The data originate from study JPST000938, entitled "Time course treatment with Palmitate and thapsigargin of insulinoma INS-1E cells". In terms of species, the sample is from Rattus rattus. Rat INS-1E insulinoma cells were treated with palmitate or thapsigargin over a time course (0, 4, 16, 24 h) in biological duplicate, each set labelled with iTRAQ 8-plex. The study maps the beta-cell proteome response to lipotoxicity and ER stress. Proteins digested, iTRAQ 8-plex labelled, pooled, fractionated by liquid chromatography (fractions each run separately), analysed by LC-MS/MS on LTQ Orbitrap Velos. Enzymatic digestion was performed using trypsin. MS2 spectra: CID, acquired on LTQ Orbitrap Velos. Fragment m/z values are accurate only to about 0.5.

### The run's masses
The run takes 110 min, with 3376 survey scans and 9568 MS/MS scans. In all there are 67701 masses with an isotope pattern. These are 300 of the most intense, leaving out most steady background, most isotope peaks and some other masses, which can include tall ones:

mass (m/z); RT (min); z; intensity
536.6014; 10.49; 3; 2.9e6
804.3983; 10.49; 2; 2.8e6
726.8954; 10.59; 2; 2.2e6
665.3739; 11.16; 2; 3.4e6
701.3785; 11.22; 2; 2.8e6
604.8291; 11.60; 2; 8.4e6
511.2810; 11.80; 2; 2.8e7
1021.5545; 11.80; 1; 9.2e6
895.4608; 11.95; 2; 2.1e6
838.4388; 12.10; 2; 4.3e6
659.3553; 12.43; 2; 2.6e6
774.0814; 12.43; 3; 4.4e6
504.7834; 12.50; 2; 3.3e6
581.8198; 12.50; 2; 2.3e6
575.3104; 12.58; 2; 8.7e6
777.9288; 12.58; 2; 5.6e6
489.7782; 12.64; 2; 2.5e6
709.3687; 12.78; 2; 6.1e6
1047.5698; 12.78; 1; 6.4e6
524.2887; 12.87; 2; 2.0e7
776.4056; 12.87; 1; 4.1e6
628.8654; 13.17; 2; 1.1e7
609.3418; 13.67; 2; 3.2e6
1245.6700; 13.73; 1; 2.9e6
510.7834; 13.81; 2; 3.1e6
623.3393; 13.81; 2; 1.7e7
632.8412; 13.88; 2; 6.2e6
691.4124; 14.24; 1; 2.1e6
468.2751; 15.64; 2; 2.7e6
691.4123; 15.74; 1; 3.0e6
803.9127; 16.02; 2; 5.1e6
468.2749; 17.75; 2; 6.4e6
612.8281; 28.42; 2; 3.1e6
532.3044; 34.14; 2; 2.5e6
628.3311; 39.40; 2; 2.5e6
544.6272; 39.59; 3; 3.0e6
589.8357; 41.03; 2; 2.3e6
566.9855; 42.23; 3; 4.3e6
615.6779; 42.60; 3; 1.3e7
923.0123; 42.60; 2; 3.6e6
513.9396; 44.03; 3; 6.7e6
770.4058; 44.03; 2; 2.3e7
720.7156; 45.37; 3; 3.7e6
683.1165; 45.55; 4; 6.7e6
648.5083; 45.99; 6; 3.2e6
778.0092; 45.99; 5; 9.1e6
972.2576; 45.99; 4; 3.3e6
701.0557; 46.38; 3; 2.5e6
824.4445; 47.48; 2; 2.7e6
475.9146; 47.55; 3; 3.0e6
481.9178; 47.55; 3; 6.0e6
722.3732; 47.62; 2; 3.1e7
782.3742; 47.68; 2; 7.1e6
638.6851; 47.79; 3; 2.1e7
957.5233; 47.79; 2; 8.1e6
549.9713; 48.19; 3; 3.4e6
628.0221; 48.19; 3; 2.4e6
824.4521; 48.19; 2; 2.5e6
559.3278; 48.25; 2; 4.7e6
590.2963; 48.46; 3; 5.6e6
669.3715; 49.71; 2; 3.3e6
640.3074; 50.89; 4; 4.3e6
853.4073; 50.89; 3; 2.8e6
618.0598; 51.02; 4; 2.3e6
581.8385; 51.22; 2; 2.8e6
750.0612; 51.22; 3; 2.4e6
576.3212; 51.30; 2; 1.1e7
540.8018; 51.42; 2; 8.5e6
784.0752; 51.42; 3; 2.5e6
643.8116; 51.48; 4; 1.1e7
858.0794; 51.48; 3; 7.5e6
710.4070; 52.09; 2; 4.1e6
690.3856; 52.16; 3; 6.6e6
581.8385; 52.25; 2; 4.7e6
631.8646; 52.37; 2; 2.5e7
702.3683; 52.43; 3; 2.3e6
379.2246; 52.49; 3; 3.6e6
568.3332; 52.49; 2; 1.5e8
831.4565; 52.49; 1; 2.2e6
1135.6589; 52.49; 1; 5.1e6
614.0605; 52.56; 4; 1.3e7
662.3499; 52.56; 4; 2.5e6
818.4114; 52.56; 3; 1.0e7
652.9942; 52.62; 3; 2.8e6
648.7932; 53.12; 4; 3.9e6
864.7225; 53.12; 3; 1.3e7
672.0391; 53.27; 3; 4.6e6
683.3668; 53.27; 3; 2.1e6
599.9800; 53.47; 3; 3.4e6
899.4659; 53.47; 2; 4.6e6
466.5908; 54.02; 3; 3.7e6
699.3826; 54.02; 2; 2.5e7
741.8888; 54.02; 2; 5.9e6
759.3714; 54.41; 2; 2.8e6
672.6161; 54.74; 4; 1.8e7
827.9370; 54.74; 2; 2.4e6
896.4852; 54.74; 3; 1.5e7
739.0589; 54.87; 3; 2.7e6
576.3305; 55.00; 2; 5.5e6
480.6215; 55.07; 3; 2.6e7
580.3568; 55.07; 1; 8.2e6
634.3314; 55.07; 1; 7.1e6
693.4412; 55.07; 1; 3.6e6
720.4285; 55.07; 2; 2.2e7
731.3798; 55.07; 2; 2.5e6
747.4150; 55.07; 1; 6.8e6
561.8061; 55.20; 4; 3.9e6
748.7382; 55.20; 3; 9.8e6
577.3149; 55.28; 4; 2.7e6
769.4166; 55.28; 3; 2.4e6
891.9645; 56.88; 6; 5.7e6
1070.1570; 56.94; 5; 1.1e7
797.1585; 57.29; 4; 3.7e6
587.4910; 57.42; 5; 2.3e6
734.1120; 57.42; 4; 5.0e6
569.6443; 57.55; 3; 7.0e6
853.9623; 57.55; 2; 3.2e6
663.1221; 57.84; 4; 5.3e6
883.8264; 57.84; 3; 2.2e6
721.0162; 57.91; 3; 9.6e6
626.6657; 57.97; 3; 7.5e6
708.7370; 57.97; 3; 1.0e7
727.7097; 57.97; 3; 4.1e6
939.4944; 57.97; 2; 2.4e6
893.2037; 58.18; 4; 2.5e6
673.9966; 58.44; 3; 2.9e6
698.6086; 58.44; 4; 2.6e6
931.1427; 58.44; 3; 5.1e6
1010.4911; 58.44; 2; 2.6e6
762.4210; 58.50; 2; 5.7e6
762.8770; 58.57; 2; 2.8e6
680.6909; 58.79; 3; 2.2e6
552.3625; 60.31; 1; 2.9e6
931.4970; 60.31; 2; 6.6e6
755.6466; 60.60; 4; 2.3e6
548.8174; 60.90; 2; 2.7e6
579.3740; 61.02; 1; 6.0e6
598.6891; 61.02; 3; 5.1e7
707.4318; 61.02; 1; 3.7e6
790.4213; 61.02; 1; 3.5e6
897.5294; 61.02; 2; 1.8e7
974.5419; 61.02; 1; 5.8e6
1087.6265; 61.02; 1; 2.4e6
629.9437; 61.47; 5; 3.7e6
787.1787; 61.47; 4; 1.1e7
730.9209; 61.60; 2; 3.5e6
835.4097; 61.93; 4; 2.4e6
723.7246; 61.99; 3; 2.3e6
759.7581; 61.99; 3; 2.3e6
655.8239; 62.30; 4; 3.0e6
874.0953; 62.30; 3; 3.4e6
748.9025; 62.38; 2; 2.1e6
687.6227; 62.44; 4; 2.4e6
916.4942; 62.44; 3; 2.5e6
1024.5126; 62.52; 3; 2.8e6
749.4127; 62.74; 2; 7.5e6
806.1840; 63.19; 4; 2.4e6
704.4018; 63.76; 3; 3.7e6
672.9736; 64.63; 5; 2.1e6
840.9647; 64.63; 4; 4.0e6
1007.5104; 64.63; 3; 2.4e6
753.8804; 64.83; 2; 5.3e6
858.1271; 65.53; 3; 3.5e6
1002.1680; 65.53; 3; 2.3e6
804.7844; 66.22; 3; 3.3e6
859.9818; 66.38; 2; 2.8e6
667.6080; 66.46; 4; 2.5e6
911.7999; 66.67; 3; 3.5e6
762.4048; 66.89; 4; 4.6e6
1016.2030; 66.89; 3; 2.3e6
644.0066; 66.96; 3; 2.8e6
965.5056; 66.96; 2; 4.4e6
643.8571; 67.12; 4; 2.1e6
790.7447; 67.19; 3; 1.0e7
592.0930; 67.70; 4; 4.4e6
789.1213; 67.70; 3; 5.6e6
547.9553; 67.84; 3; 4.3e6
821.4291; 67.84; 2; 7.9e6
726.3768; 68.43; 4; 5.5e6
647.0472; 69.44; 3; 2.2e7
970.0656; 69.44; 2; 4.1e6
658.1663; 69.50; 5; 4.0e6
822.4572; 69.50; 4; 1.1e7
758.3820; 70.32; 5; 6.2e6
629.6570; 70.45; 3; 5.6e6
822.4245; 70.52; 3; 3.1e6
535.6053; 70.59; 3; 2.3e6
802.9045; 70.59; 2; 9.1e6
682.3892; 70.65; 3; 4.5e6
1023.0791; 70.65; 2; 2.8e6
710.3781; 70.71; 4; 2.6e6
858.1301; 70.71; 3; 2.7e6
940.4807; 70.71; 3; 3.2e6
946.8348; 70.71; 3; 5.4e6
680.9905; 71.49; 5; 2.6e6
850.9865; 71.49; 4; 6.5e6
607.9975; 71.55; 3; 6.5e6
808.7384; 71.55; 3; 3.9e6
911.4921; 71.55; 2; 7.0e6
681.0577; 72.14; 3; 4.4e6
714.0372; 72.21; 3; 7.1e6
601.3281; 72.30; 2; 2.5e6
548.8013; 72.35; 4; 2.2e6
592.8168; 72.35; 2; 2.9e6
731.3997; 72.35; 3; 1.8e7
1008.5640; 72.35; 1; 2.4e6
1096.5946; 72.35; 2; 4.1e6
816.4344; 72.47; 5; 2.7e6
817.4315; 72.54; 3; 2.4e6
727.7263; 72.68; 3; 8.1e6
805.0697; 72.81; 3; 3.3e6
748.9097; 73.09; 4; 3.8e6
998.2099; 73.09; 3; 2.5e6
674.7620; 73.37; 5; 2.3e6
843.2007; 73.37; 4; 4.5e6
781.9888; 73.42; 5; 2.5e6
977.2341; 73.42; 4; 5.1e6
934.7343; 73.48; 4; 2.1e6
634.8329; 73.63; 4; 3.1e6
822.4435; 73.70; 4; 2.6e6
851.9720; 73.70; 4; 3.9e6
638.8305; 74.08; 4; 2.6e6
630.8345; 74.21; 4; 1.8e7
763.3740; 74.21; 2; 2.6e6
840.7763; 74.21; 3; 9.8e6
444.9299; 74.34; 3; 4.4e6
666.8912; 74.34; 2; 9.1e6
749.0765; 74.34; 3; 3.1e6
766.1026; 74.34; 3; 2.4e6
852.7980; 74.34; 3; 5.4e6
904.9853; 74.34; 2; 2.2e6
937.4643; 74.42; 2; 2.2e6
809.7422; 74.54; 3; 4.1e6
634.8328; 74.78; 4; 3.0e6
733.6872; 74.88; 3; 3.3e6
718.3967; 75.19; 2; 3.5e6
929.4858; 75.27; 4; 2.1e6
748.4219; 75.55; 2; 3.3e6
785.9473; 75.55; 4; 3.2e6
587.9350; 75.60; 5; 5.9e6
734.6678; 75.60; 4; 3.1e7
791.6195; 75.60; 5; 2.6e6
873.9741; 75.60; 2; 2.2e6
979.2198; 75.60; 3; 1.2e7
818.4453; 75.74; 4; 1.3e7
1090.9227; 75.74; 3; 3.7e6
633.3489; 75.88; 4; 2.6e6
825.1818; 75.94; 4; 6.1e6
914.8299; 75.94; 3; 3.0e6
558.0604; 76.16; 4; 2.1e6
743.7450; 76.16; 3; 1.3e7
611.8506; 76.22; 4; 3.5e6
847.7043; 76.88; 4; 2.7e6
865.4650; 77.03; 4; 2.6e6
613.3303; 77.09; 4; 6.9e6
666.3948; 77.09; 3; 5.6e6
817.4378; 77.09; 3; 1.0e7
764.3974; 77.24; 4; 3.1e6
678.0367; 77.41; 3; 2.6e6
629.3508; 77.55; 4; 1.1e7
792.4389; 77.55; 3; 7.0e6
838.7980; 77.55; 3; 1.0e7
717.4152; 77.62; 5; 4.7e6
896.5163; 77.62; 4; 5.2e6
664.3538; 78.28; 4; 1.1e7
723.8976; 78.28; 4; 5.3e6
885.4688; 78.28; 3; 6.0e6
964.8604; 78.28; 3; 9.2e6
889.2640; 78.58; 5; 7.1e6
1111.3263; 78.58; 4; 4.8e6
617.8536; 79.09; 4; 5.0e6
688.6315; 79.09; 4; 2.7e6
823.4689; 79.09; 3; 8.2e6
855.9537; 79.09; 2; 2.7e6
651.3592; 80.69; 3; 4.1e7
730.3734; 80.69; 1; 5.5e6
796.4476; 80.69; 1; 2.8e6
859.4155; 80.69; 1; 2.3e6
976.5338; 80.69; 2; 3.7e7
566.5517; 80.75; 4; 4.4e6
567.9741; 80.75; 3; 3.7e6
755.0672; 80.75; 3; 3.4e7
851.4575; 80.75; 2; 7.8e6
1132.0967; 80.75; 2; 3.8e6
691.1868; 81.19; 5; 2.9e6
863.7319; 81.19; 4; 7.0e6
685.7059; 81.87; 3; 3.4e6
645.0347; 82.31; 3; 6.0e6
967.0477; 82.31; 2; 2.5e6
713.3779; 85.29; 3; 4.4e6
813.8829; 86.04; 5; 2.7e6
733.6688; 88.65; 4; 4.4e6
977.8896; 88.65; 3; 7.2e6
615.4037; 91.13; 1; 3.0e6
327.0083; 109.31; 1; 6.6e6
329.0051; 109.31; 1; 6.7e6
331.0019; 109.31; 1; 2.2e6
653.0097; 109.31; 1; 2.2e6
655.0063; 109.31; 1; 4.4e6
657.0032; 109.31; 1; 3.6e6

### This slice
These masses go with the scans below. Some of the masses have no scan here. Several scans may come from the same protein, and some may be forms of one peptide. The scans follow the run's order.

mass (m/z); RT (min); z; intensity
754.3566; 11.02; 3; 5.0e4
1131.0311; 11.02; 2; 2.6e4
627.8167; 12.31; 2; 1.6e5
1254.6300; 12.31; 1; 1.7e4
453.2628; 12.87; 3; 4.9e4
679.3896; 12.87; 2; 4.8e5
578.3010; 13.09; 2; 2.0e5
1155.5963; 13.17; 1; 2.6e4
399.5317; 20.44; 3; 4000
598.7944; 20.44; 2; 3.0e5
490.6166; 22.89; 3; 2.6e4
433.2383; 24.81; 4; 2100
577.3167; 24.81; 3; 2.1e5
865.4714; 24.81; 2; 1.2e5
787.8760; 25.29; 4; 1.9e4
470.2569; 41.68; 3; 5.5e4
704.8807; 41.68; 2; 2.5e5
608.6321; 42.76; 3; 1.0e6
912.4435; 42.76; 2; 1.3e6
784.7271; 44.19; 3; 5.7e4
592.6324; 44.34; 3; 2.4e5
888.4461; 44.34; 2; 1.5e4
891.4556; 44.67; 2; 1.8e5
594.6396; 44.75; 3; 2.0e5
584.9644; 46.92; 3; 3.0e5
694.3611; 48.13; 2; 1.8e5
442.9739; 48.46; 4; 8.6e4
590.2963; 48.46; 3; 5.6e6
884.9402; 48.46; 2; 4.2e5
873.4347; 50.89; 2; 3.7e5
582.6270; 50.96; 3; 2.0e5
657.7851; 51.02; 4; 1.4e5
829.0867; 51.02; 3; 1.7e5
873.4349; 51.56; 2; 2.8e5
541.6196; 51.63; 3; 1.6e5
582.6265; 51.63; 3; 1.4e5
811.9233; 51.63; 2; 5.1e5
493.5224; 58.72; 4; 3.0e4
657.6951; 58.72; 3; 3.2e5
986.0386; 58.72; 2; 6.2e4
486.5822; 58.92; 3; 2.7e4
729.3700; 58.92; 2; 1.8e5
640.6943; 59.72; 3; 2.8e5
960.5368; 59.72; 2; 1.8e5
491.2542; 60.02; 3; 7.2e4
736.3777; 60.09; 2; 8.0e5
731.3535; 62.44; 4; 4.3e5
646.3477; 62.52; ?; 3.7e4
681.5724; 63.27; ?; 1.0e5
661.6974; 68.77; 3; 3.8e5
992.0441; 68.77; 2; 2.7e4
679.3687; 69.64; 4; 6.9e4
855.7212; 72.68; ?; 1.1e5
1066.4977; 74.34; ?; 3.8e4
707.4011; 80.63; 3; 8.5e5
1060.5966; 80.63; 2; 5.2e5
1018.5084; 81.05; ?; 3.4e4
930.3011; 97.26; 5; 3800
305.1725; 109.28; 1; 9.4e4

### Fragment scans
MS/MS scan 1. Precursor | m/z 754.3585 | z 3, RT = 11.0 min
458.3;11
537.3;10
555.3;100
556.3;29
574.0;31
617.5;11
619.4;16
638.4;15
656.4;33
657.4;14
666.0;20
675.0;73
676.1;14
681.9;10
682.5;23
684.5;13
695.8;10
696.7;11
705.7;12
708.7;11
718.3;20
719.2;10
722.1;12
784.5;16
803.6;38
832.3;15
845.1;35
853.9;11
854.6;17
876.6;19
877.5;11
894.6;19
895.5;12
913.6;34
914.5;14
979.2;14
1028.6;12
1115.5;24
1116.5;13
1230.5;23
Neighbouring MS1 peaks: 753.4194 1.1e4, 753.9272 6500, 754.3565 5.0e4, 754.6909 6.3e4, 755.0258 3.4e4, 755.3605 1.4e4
Fragment annotation: y4 458.3, y5-H2O 537.3, y5 555.3, y5 13C 556.3, b8++ 574.0, b9++ 617.5, b3 619.4, y6 656.4, y6 13C 657.4, b10-H2O++ 666.0, b10++ 675.0, y12++ 684.5, y7 784.5, b12++ 803.6, b13-H2O++ 845.1, b13++ 853.9, b6-H2O 876.6, b6 894.6, y8 913.6, y8 13C 914.5, y9 1028.6, y10 1115.5, y10 13C 1116.5, y11 1230.5
Plausible peptides: {"[+304.2054]-SVQSSTHDSDEQTPPGER": "very high"}

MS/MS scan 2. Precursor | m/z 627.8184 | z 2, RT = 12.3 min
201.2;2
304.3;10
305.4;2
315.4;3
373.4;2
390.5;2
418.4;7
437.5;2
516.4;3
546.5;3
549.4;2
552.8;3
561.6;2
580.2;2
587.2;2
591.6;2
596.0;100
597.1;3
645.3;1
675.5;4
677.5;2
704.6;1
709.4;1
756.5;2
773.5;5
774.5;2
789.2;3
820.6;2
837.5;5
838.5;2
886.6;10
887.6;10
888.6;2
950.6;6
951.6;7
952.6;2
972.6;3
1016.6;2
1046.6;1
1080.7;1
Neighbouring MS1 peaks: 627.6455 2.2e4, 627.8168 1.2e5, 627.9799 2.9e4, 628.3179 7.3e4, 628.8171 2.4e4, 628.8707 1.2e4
Fragment annotation: y2 304.3, b1 418.4, b2 546.5, b3 675.5, y6 837.5, y6 13C 838.5, b5 951.6, b5 13C 952.6, b6 1080.7
Plausible peptides: {"[+304.2054]-IQEM[+15.9949]EER": "high"}

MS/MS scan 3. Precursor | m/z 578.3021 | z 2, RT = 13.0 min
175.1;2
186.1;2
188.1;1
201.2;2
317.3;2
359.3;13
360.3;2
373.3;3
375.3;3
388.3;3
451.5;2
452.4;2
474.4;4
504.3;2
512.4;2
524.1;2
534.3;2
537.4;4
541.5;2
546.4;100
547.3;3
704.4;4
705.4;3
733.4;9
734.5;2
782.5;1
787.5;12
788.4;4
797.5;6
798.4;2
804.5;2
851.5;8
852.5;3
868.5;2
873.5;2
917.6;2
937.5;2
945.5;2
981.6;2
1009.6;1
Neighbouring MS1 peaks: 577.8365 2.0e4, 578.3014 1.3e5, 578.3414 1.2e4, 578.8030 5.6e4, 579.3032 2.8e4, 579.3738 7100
Fragment annotation: y1 175.1, y3 359.3, y3 13C 360.3, b1 452.4, y4 474.4, y6 704.4, b4 797.5, b4 13C 798.4, b5-NH3 851.5, b5-NH3 13C 852.5, b5 868.5, b6 981.6
Plausible peptides: {"[+304.2054]-M[+15.9949]TEDALR": "high"}

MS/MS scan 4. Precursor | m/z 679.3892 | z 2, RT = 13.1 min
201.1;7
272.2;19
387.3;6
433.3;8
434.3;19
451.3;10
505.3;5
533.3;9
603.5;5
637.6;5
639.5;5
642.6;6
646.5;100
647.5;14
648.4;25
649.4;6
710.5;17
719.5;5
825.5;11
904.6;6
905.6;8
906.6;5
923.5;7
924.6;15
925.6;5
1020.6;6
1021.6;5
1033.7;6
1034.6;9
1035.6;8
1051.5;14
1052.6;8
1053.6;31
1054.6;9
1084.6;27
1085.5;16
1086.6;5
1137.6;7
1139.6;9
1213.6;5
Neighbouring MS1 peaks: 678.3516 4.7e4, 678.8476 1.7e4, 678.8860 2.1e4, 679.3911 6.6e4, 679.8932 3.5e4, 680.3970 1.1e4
Fragment annotation: y1-H2O 433.3, b1 434.3, y1 451.3, a2 505.3, b2 533.3, y3 639.5, b3 648.4, b3 13C 649.4, y4 710.5, b4 719.5, y5 825.5, y6 924.6, y6 13C 925.6
Plausible peptides: {"[+304.2054]-EVDATSK[+304.2054]": "very high"}

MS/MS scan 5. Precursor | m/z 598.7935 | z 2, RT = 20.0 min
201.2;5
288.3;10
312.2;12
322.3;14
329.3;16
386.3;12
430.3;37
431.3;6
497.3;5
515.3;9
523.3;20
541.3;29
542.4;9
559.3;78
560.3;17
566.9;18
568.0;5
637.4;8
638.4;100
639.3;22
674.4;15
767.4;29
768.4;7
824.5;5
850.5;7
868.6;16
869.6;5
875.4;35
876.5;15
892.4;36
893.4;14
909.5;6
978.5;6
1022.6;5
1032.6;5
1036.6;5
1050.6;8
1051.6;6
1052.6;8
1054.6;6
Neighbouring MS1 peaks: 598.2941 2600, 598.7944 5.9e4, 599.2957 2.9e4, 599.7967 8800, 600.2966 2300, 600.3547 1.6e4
Fragment annotation: y3-NH3 312.2, y3 329.3, y4 430.3, y4 13C 431.3, b1 523.3, y5-H2O 541.3, y5-H2O 13C 542.4, y5 559.3, y5 13C 560.3, b2 638.4, b2 13C 639.3, y6 674.4, b3 767.4, b3 13C 768.4, b4-H2O 850.5, b4 868.6, b4 13C 869.6, b6 1022.6
Plausible peptides: {"[+304.2054]-W[+31.9898]DETPGR": "high"}

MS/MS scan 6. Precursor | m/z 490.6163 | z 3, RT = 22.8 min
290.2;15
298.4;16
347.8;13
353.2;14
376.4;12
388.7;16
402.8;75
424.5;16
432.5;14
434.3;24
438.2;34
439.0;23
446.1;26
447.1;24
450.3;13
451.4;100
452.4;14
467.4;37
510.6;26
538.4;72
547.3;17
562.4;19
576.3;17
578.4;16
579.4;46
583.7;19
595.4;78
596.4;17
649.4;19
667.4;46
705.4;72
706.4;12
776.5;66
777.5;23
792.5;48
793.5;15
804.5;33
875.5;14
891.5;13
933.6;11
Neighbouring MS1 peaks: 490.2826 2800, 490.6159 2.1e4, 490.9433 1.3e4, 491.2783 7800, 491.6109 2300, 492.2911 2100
Fragment annotation: y3++ 347.8, b1 376.4, b5++ 388.7, y1-NH3 434.3, b6++ 446.1, y1 451.4, y1 13C 452.4, b7++ 510.6, y2-NH3 562.4, b3 576.3, y2 579.4, b5 776.5, b5 13C 777.5, b6 891.5
Plausible peptides: {"[+304.2054]-AAESIDQK[+304.2054]": "very high"}

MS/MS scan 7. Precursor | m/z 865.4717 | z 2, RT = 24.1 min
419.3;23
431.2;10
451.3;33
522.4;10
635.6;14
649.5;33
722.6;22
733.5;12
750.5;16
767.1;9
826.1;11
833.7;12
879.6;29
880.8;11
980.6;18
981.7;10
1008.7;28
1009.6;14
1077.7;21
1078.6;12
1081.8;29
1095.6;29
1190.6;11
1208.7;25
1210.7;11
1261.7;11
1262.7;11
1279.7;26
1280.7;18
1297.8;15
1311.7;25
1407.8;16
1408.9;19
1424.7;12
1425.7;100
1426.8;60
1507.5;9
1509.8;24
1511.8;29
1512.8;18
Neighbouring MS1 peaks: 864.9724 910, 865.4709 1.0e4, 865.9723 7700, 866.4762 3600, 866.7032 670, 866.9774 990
Fragment annotation: b1 419.3, y1 451.3, y2 522.4, y3 635.6, b3 649.5, y4 722.6, b4-NH3 733.5, b4 750.5, y5-H2O 833.7, b5 879.6, b5 13C 880.8, y6 980.6, y6 13C 981.7, b6 1008.7, b6 13C 1009.6, b7-H2O 1077.7, y7 1081.8, b7 1095.6, b8-H2O 1190.6, b8 1208.7, y8 1210.7, b9-H2O 1261.7, b9 1279.7, b9 13C 1280.7, y9 1311.7
Plausible peptides: {"[+304.2054]-NTETEESLAK[+304.2054]": "very high"}

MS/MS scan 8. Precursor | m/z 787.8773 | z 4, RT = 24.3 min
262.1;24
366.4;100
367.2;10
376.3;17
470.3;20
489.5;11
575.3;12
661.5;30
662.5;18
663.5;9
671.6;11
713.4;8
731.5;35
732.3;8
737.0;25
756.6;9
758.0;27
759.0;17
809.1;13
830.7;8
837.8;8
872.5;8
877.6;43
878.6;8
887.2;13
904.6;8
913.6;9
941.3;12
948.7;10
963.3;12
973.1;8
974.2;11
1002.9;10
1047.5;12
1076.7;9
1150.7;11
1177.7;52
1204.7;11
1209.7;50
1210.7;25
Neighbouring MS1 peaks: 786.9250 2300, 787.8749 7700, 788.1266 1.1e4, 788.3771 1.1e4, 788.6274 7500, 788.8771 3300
Fragment annotation: y2 262.1, y6++ 366.4, b1 376.3, b2 489.5, b4 661.5, b10++ 671.6, y6-H2O 713.4, y6 731.5, y6 13C 732.3, y14-H2O++ or y20+++ 758.0, b12++ 809.1, b13++ 837.8, b6 877.6, b6 13C 878.6, b14++ 887.2, y16++ 904.6, b24+++ 963.3, y17++ 973.1, b8 1076.7, b9 1204.7, b20++ 1209.7
Plausible peptides: {"[+304.2054]-ALGDTDAQQHM[+15.9949]QGVQETATDPRSESR": "very high"}

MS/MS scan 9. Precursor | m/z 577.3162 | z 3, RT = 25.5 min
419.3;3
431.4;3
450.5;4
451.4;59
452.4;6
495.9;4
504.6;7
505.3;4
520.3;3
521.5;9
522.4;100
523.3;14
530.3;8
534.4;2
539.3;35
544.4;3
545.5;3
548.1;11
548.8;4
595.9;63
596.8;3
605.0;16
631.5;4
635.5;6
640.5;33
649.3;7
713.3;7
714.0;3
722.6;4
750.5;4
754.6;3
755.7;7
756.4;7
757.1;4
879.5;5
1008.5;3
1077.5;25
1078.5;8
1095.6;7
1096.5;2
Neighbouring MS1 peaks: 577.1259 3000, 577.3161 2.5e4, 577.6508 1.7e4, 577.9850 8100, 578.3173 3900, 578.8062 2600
The same neutral mass as scan 7, in a different charge state. Shared peaks include scan 7's b4, b5, b6, b7, y1, y2, y3 and y4.
Fragment annotation: b1 419.3, y1 451.4, y1 13C 452.4, b2 520.3, y2 522.4, y2 13C 523.3, b7-H2O++ 539.3, b7++ 548.1, b8-H2O++ 595.9, b8++ 605.0, y3 635.5, b9++ 640.5, b3 649.3, y4 722.6, b4 750.5, b5 879.5, b6 1008.5, b7-H2O 1077.5, b7 1095.6, b7 13C 1096.5
Plausible peptides: {"[+304.2054]-NTETEESLAK[+304.2054]": "very high"}

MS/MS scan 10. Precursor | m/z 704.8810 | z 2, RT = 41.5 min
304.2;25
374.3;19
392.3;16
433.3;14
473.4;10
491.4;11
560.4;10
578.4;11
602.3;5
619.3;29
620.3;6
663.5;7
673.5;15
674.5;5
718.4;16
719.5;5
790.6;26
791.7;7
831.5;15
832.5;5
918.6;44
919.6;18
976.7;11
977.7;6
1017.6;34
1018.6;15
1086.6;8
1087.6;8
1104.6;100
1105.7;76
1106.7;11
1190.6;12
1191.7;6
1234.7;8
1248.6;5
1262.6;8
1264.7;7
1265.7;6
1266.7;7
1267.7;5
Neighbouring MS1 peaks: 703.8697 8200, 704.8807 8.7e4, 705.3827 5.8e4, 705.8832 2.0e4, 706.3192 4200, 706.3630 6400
Fragment annotation: y2 304.2, b1 392.3, y3 433.3, b2-H2O 473.4, b2 491.4, b3-H2O 560.4, b3 578.4, y5-NH3 602.3, y5 619.3, y5 13C 620.3, a4 663.5, b4-H2O 673.5, y6 718.4, y6 13C 719.5, b5 790.6, b5 13C 791.7, y7 831.5, y7 13C 832.5, y8 918.6, y8 13C 919.6, b7 976.7, b7 13C 977.7, y9 1017.6, y9 13C 1018.6, b9 1234.7
Plausible peptides: {"[+304.2054]-SVSLVGEEER": "very high"}

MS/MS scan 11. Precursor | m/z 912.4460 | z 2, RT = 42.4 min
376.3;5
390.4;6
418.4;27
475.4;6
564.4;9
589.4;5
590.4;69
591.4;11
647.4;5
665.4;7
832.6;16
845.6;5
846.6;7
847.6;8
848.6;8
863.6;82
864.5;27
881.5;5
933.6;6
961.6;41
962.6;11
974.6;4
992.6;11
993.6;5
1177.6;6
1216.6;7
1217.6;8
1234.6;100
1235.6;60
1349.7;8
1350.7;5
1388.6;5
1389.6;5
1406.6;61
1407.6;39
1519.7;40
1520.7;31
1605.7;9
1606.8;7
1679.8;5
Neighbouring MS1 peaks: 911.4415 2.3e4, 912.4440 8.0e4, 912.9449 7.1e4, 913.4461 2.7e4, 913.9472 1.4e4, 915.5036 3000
Fragment annotation: y2-NH3 376.3, a1 390.4, b1 418.4, b2 475.4, y4 564.4, y10++ 589.4, b3 590.4, b3 13C 591.4, y5 665.4, b6 832.6, y7-H2O 845.6, y7-NH3 846.6, y7 863.6, y7 13C 864.5, a7 933.6, b7 961.6, b7 13C 962.6, y8-H2O 974.6, y8 992.6, y8 13C 993.6, y10 1177.6, y11-H2O 1216.6, y11-NH3 1217.6, y11 1234.6, y11 13C 1235.6, y12 1349.7, y12 13C 1350.7, y13-H2O 1388.6, y13 1406.6, y13 13C 1407.6
Plausible peptides: {"[+304.2054]-IGDGGQEPTTGNW[+31.9898]R": "high"}

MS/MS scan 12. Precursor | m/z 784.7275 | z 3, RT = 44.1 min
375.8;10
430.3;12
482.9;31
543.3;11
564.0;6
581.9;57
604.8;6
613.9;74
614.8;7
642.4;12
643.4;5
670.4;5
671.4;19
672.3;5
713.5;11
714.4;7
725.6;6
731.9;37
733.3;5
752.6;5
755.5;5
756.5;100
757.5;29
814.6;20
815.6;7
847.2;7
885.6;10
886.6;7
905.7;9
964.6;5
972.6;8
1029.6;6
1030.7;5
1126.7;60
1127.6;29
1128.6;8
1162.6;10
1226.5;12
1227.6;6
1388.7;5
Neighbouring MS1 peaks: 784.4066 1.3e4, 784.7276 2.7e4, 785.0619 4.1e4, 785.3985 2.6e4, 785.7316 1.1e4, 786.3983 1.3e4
Fragment annotation: b4++ 375.8, y4 430.3, b6++ 482.9, y5 543.3, y12++ 564.0, b8++ 613.9, y6 642.4, y6 13C 643.4, y7 713.5, b11-H2O++ 725.6, b4-NH3 733.3, y15++ 752.6, y8 814.6, y8 13C 815.6, b14-H2O++ 847.2, y9 885.6, y9 13C 886.6, b15++ 905.7, b6 964.6, y10 972.6, y11 1029.6, y11 13C 1030.7, y12 1126.7, y12 13C 1127.6, b8 1226.5, b8 13C 1227.6, y14 1388.7
Plausible peptides: {"[+304.2054]-SRSDVDM[+15.9949]DPGSATAVLGPTR": "very high"}

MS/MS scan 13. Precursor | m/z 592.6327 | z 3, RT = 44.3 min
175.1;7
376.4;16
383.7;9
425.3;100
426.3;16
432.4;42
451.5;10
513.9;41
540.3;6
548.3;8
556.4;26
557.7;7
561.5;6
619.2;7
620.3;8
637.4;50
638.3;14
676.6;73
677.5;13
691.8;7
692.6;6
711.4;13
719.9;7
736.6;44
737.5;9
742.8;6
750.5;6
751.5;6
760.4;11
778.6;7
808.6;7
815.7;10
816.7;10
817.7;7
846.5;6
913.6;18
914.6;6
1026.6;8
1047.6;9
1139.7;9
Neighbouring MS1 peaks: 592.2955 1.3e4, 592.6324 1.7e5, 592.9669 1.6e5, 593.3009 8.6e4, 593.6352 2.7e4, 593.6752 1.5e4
Fragment annotation: y1 175.1, b1 376.4, y3 425.3, y3 13C 426.3, b5++ 432.4, b6++ 513.9, y4 540.3, b7-H2O++ 561.5, y5-NH3 620.3, y5 637.4, y5 13C 638.3, b9++ 676.6, y11-H2O++ 691.8, b10++ 719.9, y6 750.5, b5-NH3 846.5, y7 913.6, y7 13C 914.6, b6 1026.6, b7 1139.7
Plausible peptides: {"[+304.2054]-ATDRDYIPDSYR": "very high"}

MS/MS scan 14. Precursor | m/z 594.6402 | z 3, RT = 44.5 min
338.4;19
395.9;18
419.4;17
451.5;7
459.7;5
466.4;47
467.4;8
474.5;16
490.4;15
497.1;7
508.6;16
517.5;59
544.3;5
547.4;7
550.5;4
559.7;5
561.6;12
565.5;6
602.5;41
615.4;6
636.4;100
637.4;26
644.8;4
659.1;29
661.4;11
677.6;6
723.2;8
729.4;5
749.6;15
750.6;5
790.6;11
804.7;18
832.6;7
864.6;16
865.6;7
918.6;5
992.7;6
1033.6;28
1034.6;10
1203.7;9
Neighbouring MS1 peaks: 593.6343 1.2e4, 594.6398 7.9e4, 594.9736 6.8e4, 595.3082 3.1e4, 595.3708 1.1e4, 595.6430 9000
Fragment annotation: y2 338.4, b5++ 395.9, b1 419.4, b6++ 459.7, y3 466.4, y3 13C 467.4, b2 490.4, y8++ 497.1, b7-H2O++ 508.6, b7++ 517.5, b3 547.4, y9++ 561.6, b9++ 602.5, y5 636.4, y5 13C 637.4, b10++ 659.1, b4 661.4, b11++ 723.2, y6 749.6, y6 13C 750.6, b5 790.6, b12++ 804.7, y7 864.6, y7 13C 865.6, b6 918.6, y8 992.7, b7 1033.6, b7 13C 1034.6, b9 1203.7
Plausible peptides: {"[+304.2054]-NAGNEQDLGIQYR": "very high"}

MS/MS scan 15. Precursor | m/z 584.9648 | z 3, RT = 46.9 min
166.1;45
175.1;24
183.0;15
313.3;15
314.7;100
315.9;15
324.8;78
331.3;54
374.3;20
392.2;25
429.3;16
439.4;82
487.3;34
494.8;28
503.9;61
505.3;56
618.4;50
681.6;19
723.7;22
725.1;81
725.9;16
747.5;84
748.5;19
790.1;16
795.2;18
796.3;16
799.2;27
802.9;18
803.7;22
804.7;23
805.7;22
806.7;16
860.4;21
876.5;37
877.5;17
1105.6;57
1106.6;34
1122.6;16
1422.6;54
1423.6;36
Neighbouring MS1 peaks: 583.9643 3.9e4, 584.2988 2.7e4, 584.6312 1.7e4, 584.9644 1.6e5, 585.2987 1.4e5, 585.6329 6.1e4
Fragment annotation: y2++ 166.1, y1 175.1, y2-H2O 313.3, y4++ 324.8, y2 331.3, b4++ 374.3, b1 392.2, y7++ 439.4, y8-H2O++ 494.8, y8++ 503.9, b2 505.3, b3 618.4, y11++ 681.6, b4 747.5, b4 13C 748.5, b11++ 790.1, y7-NH3 860.4, b5 876.5, b5 13C 877.5, b8 1105.6, b8 13C 1106.6, b10 1422.6, b10 13C 1423.6
Plausible peptides: {"[+304.2054]-SLIEEGGDW[+15.9949]DRR": "moderate"}

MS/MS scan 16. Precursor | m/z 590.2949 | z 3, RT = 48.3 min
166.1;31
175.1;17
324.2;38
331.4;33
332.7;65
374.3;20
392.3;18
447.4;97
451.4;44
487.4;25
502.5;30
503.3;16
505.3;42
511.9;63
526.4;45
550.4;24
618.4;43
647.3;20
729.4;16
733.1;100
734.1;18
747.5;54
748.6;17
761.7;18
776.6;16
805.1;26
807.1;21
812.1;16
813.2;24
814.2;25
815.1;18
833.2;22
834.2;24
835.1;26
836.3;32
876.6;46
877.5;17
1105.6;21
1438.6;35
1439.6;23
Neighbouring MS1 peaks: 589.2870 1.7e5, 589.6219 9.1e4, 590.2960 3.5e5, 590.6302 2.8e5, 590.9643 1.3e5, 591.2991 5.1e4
Fragment annotation: y2++ 166.1, y1 175.1, y2 331.4, y4++ 332.7, b4++ 374.3, b1 392.3, y7++ 447.4, b2 505.3, y8++ 511.9, b3 618.4, y4-NH3 647.3, b4-H2O 729.4, b4 747.5, b4 13C 748.6, y6 836.3, b5 876.6, b5 13C 877.5, b8 1105.6, b10 1438.6, b10 13C 1439.6
Plausible peptides: {"[+304.2054]-SLIEEGGDW[+31.9898]DRR": "high"}

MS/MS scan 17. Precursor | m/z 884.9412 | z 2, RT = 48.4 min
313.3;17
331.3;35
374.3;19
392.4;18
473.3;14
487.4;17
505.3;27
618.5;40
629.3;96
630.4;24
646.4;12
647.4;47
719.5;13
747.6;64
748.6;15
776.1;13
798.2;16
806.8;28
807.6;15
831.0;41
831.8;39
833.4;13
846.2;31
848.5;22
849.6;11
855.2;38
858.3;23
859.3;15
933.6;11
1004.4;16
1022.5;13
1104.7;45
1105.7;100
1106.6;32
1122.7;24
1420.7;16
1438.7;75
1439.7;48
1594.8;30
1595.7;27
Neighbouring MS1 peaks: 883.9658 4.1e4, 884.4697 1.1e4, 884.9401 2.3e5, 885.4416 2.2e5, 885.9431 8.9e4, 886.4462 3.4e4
Same neutral mass as scan 16, in a different charge state and at about the same time. The peaks in common include scan 16's b1, b2, b3, b4, b8, b10 and y2.
Fragment annotation: y2-H2O 313.3, y2 331.3, b1 392.4, b2-H2O 487.4, b2 505.3, b3 618.5, y4-H2O 646.4, y4-NH3 647.4, a4 719.5, b4 747.6, b4 13C 748.6, b11++ 798.2, a5 848.5, b6 933.6, y8-H2O 1004.4, y8 1022.5, b8 1105.7, b8 13C 1106.6, b10-H2O 1420.7, b10 1438.7, b10 13C 1439.7, b11 1594.8, b11 13C 1595.7
Plausible peptides: {"[+304.2054]-SLIEEGGDW[+31.9898]DRR": "high"}

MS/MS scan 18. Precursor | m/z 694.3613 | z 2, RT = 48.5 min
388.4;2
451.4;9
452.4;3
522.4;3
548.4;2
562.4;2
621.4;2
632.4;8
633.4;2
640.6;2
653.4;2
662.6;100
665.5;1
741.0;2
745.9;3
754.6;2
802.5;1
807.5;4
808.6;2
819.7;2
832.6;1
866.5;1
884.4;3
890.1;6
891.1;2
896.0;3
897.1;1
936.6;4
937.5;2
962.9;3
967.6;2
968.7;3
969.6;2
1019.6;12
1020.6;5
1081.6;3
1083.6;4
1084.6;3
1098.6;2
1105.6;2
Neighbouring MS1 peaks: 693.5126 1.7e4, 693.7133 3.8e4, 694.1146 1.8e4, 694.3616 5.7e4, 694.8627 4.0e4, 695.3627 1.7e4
Fragment annotation: y4 522.4, y7 807.5, y7 13C 808.6, y8 936.6, y8 13C 937.5
Plausible peptides: {"[+304.2054]-M[+15.9949]EDAVTFVR": "high"}

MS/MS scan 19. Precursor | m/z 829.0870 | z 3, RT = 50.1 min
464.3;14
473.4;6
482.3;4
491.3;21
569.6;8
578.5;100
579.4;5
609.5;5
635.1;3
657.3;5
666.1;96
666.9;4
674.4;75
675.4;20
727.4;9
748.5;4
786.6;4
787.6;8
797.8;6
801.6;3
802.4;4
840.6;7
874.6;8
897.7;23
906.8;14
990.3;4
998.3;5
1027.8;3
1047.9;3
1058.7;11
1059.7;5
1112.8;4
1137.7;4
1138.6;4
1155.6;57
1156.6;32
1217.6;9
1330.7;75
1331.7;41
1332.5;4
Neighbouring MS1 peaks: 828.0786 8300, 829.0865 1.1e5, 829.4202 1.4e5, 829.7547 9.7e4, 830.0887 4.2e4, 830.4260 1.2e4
Fragment annotation: b2 491.3, y11++ 578.5, y12++ 635.1, y6-NH3 657.3, b9++ 666.1, y6 674.4, y6 13C 675.4, y7 787.6, y8 874.6, b14-H2O++ 897.7, b14++ 906.8, y10 1058.7, y10 13C 1059.7, b18++ 1112.8, y11-H2O 1137.7, y11 1155.6, y11 13C 1156.6, b8 1217.6, b9 1330.7, b9 13C 1331.7
Plausible peptides: {"[+304.2054]-SVPQEEENLPPSSLPSNNSR": "high"}

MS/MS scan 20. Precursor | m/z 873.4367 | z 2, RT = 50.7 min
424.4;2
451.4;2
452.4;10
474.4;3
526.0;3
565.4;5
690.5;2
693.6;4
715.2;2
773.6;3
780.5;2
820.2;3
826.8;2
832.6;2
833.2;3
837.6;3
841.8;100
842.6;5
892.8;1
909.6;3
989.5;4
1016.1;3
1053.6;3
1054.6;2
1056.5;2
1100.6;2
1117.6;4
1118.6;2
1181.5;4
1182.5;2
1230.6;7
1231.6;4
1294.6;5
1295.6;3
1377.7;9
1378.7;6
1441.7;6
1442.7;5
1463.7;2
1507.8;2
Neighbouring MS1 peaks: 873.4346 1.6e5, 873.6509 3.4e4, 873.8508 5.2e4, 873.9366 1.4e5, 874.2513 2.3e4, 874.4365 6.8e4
Fragment annotation: a1 424.4, b1 452.4, y4 474.4, b2 565.4, b3 693.6, b4 780.5, b5 909.6, y9 1053.6, y9 13C 1054.6, b6 1056.5, y10 1181.5, y10 13C 1182.5, y11 1294.6, y11 13C 1295.6
Plausible peptides: {"[+304.2054]-FIQSEM[+15.9949]SEAVER": "very high"}

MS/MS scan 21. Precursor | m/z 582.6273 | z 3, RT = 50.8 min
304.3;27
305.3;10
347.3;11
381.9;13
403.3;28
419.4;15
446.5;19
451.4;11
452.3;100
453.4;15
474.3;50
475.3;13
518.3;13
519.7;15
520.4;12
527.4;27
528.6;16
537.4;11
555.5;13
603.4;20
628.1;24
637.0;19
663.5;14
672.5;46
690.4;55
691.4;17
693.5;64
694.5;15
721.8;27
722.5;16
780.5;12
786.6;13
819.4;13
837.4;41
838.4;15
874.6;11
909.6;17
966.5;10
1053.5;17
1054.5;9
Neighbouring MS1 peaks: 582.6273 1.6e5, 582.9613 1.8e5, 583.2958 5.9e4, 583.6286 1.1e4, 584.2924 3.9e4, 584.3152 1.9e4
The same neutral mass as scan 20, in a different charge state and at about the same time. The peaks in common include that scan's b1, b3, b4, b5, y4 and y9.
Fragment annotation: y2 304.3, y3 403.3, y7++ 419.4, b1 452.3, b1 13C 453.4, y4 474.3, y4 13C 475.3, y9++ 527.4, a2 537.4, y5 603.4, b8-H2O++ 628.1, b8++ 637.0, b9-H2O++ 663.5, b9++ 672.5, y6 690.4, y6 13C 691.4, b3 693.5, b3 13C 694.5, b4 780.5, b11++ 786.6, y7-H2O 819.4, y7 837.4, y7 13C 838.4, b5 909.6, y8 966.5, y9 1053.5, y9 13C 1054.5
Plausible peptides: {"[+304.2054]-FIQSEM[+15.9949]SEAVER": "very high"}

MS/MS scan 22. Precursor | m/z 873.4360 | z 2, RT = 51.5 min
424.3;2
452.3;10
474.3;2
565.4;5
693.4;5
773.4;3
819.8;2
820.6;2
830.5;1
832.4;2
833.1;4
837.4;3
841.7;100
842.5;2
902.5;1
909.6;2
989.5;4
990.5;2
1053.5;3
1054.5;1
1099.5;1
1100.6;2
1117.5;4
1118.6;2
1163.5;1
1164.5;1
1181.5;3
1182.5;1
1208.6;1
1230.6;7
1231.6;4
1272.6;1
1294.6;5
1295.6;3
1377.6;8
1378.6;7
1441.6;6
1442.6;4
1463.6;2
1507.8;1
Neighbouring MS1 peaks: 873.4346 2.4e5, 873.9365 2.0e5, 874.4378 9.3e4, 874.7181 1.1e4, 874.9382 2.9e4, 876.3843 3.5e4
Same precursor as scan 20. Shared peaks include scan 20's b1, b2, b3, b5, y4, y9, y10 and y11.
Fragment annotation: a1 424.3, b1 452.3, y4 474.3, b2 565.4, b3 693.4, y7 837.4, b5 909.6, y9 1053.5, y9 13C 1054.5, y10-H2O 1163.5, y10 1181.5, y10 13C 1182.5, b8 1272.6, y11 1294.6, y11 13C 1295.6
Plausible peptides: {"[+304.2054]-FIQSEM[+15.9949]SEAVER": "very high"}

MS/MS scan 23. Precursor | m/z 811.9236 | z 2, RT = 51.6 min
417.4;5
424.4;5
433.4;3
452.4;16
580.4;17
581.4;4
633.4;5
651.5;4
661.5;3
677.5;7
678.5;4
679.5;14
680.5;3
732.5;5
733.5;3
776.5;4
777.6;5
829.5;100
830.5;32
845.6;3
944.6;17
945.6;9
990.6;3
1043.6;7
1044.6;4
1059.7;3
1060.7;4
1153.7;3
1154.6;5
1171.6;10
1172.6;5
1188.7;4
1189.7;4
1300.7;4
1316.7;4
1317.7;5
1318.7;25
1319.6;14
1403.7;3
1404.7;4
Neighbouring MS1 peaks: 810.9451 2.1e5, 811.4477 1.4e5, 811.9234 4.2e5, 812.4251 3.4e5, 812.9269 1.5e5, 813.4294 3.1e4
Fragment annotation: y4 417.4, a1 424.4, b1 452.4, b2 580.4, b2 13C 581.4, y6 633.4, a3 651.5, b3-H2O 661.5, b3 679.5, b3 13C 680.5, y7 732.5, y7 13C 733.5, b4-H2O 776.5, b4-NH3 777.6, y8 829.5, y8 13C 830.5, y9 944.6, y9 13C 945.6, b6 990.6, y10 1043.6, y10 13C 1044.6, b7-H2O 1059.7, b7-NH3 1060.7, y11-H2O 1153.7, y11-NH3 1154.6, y11 1171.6, y11 13C 1172.6, b8-H2O 1188.7, b8-NH3 1189.7
Plausible peptides: {"[+304.2054]-FQVDPVSENAGR": "very high"}

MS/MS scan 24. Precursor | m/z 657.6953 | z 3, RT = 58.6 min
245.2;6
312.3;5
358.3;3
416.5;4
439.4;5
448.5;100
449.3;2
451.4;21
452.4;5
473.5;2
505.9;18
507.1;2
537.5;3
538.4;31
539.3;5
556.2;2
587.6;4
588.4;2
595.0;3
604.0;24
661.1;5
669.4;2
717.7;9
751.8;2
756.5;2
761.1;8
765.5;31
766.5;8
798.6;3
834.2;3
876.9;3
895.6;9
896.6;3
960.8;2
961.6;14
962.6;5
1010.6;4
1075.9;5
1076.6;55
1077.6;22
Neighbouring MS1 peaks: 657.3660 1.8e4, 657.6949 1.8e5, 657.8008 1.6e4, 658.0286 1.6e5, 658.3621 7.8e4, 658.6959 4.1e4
Fragment annotation: y5++ 448.5, y1 451.4, b1 452.4, y6++ 505.9, y2 538.4, y2 13C 539.3, b8++ 587.6, y8-H2O++ 595.0, y8++ 604.0, b10++ 717.7, b11++ 761.1, b4 765.5, b4 13C 766.5, y4 798.6, y5 895.6, y5 13C 896.6, b6 961.6, b6 13C 962.6, y6 1010.6, b7 1076.6, b7 13C 1077.6
Plausible peptides: {"[+304.2054]-M[+15.9949]AELPVDPM[+15.9949]LSK[+304.2054]": "very high"}

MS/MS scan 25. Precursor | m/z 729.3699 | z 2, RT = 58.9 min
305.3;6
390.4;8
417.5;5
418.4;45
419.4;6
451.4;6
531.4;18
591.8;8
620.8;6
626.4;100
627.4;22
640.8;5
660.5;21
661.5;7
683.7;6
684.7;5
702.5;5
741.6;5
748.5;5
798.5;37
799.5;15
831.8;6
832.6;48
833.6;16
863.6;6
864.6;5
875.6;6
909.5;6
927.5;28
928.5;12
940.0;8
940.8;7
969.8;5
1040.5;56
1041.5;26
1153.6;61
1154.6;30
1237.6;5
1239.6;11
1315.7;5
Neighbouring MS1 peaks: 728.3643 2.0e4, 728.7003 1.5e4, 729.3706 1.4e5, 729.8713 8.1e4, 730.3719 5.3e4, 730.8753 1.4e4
Fragment annotation: a1 390.4, b1 418.4, b1 13C 419.4, b2 531.4, y5 626.4, y5 13C 627.4, b3 660.5, b3 13C 661.5, y7 798.5, y7 13C 799.5, b5 832.6, b5 13C 833.6, y8-H2O 909.5, y8 927.5, y8 13C 928.5, y9 1040.5, y9 13C 1041.5
Plausible peptides: {"[+304.2054]-LLEGDGC[+57.0215]FSR": "very high"}

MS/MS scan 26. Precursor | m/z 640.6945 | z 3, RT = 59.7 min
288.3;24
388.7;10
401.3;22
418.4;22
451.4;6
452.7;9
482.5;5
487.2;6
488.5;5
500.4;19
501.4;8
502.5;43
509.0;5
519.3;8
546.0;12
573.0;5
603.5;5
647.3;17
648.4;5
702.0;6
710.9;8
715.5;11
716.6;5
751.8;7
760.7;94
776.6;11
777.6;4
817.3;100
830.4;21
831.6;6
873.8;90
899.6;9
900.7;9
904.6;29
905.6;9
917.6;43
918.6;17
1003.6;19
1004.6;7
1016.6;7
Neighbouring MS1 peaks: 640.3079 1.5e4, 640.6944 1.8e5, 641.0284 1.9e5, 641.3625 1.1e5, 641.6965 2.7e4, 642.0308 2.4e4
Fragment annotation: y2 288.3, y3 401.3, b1 418.4, y4-H2O 482.5, y4 500.4, b6++ 502.5, y9++ 509.0, b2 519.3, b7++ 546.0, y10++ 573.0, b8++ 603.5, b9++ or b3 647.3, b10++ 710.9, y6 715.5, y6 13C 716.6, b11++ 760.7, b4 776.6, b4 13C 777.6, b12++ 817.3, y7 830.4, y7 13C 831.6, b13++ 873.8, y8-H2O 899.6, b5 904.6, b5 13C 905.6, y8 917.6, y8 13C 918.6, b6 1003.6, b6 13C 1004.6, y9 1016.6
Plausible peptides: {"[+304.2054]-LTQEQVSDSQVLIR": "very high"}

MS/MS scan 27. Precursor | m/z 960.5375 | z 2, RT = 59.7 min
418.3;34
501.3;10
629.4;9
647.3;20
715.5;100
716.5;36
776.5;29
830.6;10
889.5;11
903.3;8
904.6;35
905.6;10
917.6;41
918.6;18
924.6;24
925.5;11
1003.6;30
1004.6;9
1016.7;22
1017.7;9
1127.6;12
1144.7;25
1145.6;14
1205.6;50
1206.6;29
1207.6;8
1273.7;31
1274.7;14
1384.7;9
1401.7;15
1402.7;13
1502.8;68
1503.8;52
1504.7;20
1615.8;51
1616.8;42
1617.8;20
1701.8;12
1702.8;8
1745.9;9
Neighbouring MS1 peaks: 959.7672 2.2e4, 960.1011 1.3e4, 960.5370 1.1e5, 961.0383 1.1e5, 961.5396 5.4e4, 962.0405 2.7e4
The same neutral mass as scan 26, at another charge and at about the same time. Shared peaks include that scan's b1, b4, b5, b6, y6, y7, y8 and y9.
Fragment annotation: b1 418.3, b2-H2O 501.3, b3-H2O 629.4, y6 715.5, y6 13C 716.5, b4 776.5, y7 830.6, b5 904.6, b5 13C 905.6, y8 917.6, y8 13C 918.6, b6 1003.6, b6 13C 1004.6, y9 1016.7, y9 13C 1017.7, y10-NH3 1127.6, y10 1144.7, y10 13C 1145.6, b8 1205.6, b8 13C 1206.6, y11 1273.7, y12-NH3 1384.7, y12 1401.7, y13 1502.8, y13 13C 1503.8, b12-NH3 1615.8, b12-NH3 13C 1616.8, b13 1745.9
Plausible peptides: {"[+304.2054]-LTQEQVSDSQVLIR": "very high"}

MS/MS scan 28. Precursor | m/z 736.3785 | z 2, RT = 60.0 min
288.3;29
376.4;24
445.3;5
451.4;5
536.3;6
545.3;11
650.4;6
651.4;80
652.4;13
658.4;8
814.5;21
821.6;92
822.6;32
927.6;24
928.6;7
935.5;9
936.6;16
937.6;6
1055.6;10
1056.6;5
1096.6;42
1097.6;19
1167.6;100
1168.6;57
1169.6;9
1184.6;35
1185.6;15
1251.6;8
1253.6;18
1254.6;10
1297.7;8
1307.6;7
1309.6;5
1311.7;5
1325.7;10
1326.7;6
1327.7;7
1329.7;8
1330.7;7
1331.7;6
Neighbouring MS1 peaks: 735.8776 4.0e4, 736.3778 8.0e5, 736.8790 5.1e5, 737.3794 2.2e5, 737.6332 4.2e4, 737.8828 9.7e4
Fragment annotation: y2 288.3, b1 376.4, b2 536.3, y4 545.3, b3 651.4, b3 13C 652.4, y5 658.4, b4 814.5, y6 821.6, y6 13C 822.6, b5 927.6, b5 13C 928.6, y7 936.6, y7 13C 937.6, b6 1055.6, b6 13C 1056.6, y8 1096.6, y8 13C 1097.6, b7-NH3 1167.6, b7-NH3 13C 1168.6, b7 1184.6, b7 13C 1185.6, b8 1297.7
Plausible peptides: {"[+304.2054]-AC[+57.0215]DYIQELR": "very high"}

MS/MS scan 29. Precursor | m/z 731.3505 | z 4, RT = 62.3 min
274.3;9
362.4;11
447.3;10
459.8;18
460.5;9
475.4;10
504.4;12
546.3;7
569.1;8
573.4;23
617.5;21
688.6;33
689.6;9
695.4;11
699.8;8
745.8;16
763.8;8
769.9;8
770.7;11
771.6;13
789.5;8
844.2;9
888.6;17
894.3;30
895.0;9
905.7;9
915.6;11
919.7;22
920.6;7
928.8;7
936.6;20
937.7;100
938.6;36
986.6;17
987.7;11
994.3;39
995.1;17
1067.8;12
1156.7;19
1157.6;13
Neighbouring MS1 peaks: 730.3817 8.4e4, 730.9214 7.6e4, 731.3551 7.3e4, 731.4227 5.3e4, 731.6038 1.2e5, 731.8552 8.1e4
Fragment annotation: y2 274.3, b2 447.3, b3 504.4, b9++ 569.1, b4 617.5, b5 688.6, b5 13C 689.6, y11++ 699.8, y18+++ 745.8, b6-H2O 771.6, b6 789.5, y14++ 894.3, y15-H2O++ 928.8, b7 936.6, y15++ 937.7, y16++ 994.3, y17++ 1067.8
Plausible peptides: {"[+304.2054]-AAGLATM[+15.9949]ISTMRPDIDNM[+31.9898]DEYVR": "moderate", "[+304.2054]-AAGLATMISTM[+15.9949]RPDIDNM[+31.9898]DEYVR": "very low"}

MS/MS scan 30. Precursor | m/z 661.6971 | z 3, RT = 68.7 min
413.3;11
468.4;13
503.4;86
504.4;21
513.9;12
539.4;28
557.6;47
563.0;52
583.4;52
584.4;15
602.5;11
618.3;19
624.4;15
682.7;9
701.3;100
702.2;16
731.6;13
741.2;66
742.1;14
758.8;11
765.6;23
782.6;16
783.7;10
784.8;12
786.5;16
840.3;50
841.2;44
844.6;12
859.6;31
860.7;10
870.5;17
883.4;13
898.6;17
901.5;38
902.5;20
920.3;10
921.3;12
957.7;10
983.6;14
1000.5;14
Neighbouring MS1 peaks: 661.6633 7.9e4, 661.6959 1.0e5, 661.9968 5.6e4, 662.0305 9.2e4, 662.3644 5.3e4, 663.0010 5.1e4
Fragment annotation: b1 468.4, y4 503.4, y4 13C 504.4, b6++ 513.9, y9++ 557.6, b2 583.4, b2 13C 584.4, y5 618.3, y12++ 701.3, y6 731.6, b10++ 741.2, y13++ 758.8, b11++ 784.8, y7 844.6, b5 870.5, y8 957.7
Plausible peptides: {"[+304.2054]-YDTADRILIDSIQR": "very high"}

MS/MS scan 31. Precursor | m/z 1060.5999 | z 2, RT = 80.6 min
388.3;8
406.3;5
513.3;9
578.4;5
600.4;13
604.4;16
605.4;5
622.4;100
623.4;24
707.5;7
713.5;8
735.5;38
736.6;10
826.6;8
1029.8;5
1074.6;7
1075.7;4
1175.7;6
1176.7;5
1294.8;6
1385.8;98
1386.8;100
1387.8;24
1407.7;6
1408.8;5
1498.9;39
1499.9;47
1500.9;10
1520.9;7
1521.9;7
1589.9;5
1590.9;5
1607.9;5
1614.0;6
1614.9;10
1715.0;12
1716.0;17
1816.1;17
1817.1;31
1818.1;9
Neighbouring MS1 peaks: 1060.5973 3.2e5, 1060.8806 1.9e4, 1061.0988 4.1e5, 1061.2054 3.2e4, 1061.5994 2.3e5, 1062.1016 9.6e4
Fragment annotation: b1 406.3, y4 513.3, y5 600.4, b3-H2O 604.4, b3 622.4, b3 13C 623.4, a4 707.5, y6 713.5, b4 735.5, b4 13C 736.6, y7 826.6, b7 1074.6, b7 13C 1075.7, y10 1175.7, y10 13C 1176.7, b9 1294.8, y12 1385.8, y12 13C 1386.8, b10 1407.7, b10 13C 1408.8, y13 1498.9, b11 1520.9, b11 13C 1521.9, b12-H2O 1589.9, b12-H2O 13C 1590.9, b12 1607.9, y14 1614.0, y15 1715.0, b14 1818.1
Plausible peptides: {"[+304.2054]-TTDIPLEGYLLSPIQR": "very high"}

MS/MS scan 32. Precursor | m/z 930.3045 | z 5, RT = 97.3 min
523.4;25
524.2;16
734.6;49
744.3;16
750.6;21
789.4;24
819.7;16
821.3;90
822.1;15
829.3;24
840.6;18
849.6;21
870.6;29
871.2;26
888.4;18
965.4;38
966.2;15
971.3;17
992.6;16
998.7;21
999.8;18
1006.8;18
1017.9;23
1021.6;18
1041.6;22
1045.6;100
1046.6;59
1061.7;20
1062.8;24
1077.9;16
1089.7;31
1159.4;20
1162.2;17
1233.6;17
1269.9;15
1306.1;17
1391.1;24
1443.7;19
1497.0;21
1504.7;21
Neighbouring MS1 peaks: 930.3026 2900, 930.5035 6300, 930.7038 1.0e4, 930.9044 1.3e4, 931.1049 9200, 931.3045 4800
Fragment annotation: none
Plausible peptides: not identified

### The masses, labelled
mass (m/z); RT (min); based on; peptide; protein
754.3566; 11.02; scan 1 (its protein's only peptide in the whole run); [+304.2054]-SVQSSTHDSDEQTPPGER; Ncapd3 (rests on one peptide)
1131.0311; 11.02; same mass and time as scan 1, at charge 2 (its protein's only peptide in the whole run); [+304.2054]-SVQSSTHDSDEQTPPGER; Ncapd3 (rests on one peptide)
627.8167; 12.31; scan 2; [+304.2054]-IQEM[+15.9949]EER; Fnbp1
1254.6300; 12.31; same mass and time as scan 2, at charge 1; [+304.2054]-IQEM[+15.9949]EER; Fnbp1
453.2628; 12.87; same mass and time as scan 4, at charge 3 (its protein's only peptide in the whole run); [+304.2054]-EVDATSK[+304.2054]; Cfdp1 (rests on one peptide)
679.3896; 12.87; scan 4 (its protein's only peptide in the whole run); [+304.2054]-EVDATSK[+304.2054]; Cfdp1 (rests on one peptide)
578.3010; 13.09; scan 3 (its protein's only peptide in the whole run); [+304.2054]-M[+15.9949]TEDALR; Gatad2b (rests on one peptide)
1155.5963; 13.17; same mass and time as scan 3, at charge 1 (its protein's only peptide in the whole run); [+304.2054]-M[+15.9949]TEDALR; Gatad2b (rests on one peptide)
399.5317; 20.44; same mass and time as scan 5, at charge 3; [+304.2054]-W[+31.9898]DETPGR; Sf3b1
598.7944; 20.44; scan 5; [+304.2054]-W[+31.9898]DETPGR; Sf3b1
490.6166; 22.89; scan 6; [+304.2054]-AAESIDQK[+304.2054]; Fnbp1
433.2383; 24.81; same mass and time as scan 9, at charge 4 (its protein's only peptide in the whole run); [+304.2054]-NTETEESLAK[+304.2054]; Guk1 (rests on one peptide)
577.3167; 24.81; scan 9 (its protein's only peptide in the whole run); [+304.2054]-NTETEESLAK[+304.2054]; Guk1 (rests on one peptide)
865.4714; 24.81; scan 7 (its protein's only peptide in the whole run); [+304.2054]-NTETEESLAK[+304.2054]; Guk1 (rests on one peptide)
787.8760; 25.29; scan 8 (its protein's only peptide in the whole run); [+304.2054]-ALGDTDAQQHM[+15.9949]QGVQETATDPRSESR; Hycc1 (rests on one peptide)
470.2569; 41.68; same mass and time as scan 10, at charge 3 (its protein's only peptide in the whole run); [+304.2054]-SVSLVGEEER; Ddx27 (rests on one peptide)
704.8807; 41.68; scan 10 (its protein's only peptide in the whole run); [+304.2054]-SVSLVGEEER; Ddx27 (rests on one peptide)
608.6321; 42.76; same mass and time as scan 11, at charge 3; [+304.2054]-IGDGGQEPTTGNW[+31.9898]R; Dnm1l
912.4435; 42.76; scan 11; [+304.2054]-IGDGGQEPTTGNW[+31.9898]R; Dnm1l
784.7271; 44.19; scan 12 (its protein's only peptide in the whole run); [+304.2054]-SRSDVDM[+15.9949]DPGSATAVLGPTR; Arhgef1 (rests on one peptide)
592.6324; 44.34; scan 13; [+304.2054]-ATDRDYIPDSYR; Prrc2b
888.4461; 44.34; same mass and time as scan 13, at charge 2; [+304.2054]-ATDRDYIPDSYR; Prrc2b
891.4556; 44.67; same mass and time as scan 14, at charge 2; [+304.2054]-NAGNEQDLGIQYR; Ctnna1
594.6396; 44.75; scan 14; [+304.2054]-NAGNEQDLGIQYR; Ctnna1
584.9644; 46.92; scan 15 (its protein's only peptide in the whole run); [+304.2054]-SLIEEGGDW[+15.9949]DRR (uncertain); Psmd6, if the peptide is right (rests on one peptide)
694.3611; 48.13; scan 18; [+304.2054]-M[+15.9949]EDAVTFVR; Fastkd2
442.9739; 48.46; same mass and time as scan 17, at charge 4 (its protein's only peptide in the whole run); [+304.2054]-SLIEEGGDW[+31.9898]DRR; Psmd6 (rests on one peptide)
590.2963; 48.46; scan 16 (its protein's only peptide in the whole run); [+304.2054]-SLIEEGGDW[+31.9898]DRR; Psmd6 (rests on one peptide)
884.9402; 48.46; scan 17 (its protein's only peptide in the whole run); [+304.2054]-SLIEEGGDW[+31.9898]DRR; Psmd6 (rests on one peptide)
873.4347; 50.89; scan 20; [+304.2054]-FIQSEM[+15.9949]SEAVER; Prrc2b
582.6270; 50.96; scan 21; [+304.2054]-FIQSEM[+15.9949]SEAVER; Prrc2b
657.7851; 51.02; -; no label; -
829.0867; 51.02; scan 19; [+304.2054]-SVPQEEENLPPSSLPSNNSR; Fmr1
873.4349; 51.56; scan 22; [+304.2054]-FIQSEM[+15.9949]SEAVER; Prrc2b
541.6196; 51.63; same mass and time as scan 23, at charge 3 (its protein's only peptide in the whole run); [+304.2054]-FQVDPVSENAGR; Slc12a2 (rests on one peptide)
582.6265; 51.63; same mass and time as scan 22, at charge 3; [+304.2054]-FIQSEM[+15.9949]SEAVER; Prrc2b
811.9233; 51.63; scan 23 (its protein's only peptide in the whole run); [+304.2054]-FQVDPVSENAGR; Slc12a2 (rests on one peptide)
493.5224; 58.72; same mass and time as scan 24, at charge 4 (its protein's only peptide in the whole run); [+304.2054]-M[+15.9949]AELPVDPM[+15.9949]LSK[+304.2054]; Dhx16 (rests on one peptide)
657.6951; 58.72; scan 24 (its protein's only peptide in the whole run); [+304.2054]-M[+15.9949]AELPVDPM[+15.9949]LSK[+304.2054]; Dhx16 (rests on one peptide)
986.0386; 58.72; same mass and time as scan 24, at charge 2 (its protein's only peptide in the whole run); [+304.2054]-M[+15.9949]AELPVDPM[+15.9949]LSK[+304.2054]; Dhx16 (rests on one peptide)
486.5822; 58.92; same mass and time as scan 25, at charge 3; [+304.2054]-LLEGDGC[+57.0215]FSR; Fastkd2
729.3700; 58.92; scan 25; [+304.2054]-LLEGDGC[+57.0215]FSR; Fastkd2
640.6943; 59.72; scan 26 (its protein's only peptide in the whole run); [+304.2054]-LTQEQVSDSQVLIR; Emc3 (rests on one peptide)
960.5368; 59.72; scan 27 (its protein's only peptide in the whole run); [+304.2054]-LTQEQVSDSQVLIR; Emc3 (rests on one peptide)
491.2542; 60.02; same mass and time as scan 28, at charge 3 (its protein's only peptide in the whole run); [+304.2054]-AC[+57.0215]DYIQELR; Usf1 (rests on one peptide)
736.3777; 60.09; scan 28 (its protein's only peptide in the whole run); [+304.2054]-AC[+57.0215]DYIQELR; Usf1 (rests on one peptide)
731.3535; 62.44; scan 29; [+304.2054]-AAGLATM[+15.9949]ISTMRPDIDNM[+31.9898]DEYVR (uncertain); Sf3b1, if the peptide is right
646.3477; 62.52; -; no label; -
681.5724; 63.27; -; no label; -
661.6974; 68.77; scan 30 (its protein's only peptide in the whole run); [+304.2054]-YDTADRILIDSIQR; Ermp1 (rests on one peptide)
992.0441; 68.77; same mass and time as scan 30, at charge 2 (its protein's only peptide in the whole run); [+304.2054]-YDTADRILIDSIQR; Ermp1 (rests on one peptide)
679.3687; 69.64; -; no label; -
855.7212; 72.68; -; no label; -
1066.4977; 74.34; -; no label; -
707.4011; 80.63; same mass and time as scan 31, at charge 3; [+304.2054]-TTDIPLEGYLLSPIQR; Prex1
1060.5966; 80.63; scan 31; [+304.2054]-TTDIPLEGYLLSPIQR; Prex1
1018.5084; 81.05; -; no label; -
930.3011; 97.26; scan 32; no label; -
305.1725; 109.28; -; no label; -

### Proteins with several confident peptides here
- Scans 2 and 6: 2 peptides of Formin-binding protein 1 (Fnbp1, Q8R511, Rattus norvegicus). These scans cover residues 216-222 and 255-262 of its 616 residues.
- Scans 13, 20, 21 and 22: 2 peptides of Proline-rich coiled-coil 2B (Prrc2b, D3ZZ51, Rattus norvegicus). These scans cover residues 493-504 and 1270-1281 of its 2240 residues.
- Scans 18 and 25: 2 peptides of FAST kinase domain-containing protein 2, mitochondrial (Fastkd2, Q5M7V7, Rattus norvegicus). These scans cover residues 558-567 and 655-663 of its 679 residues.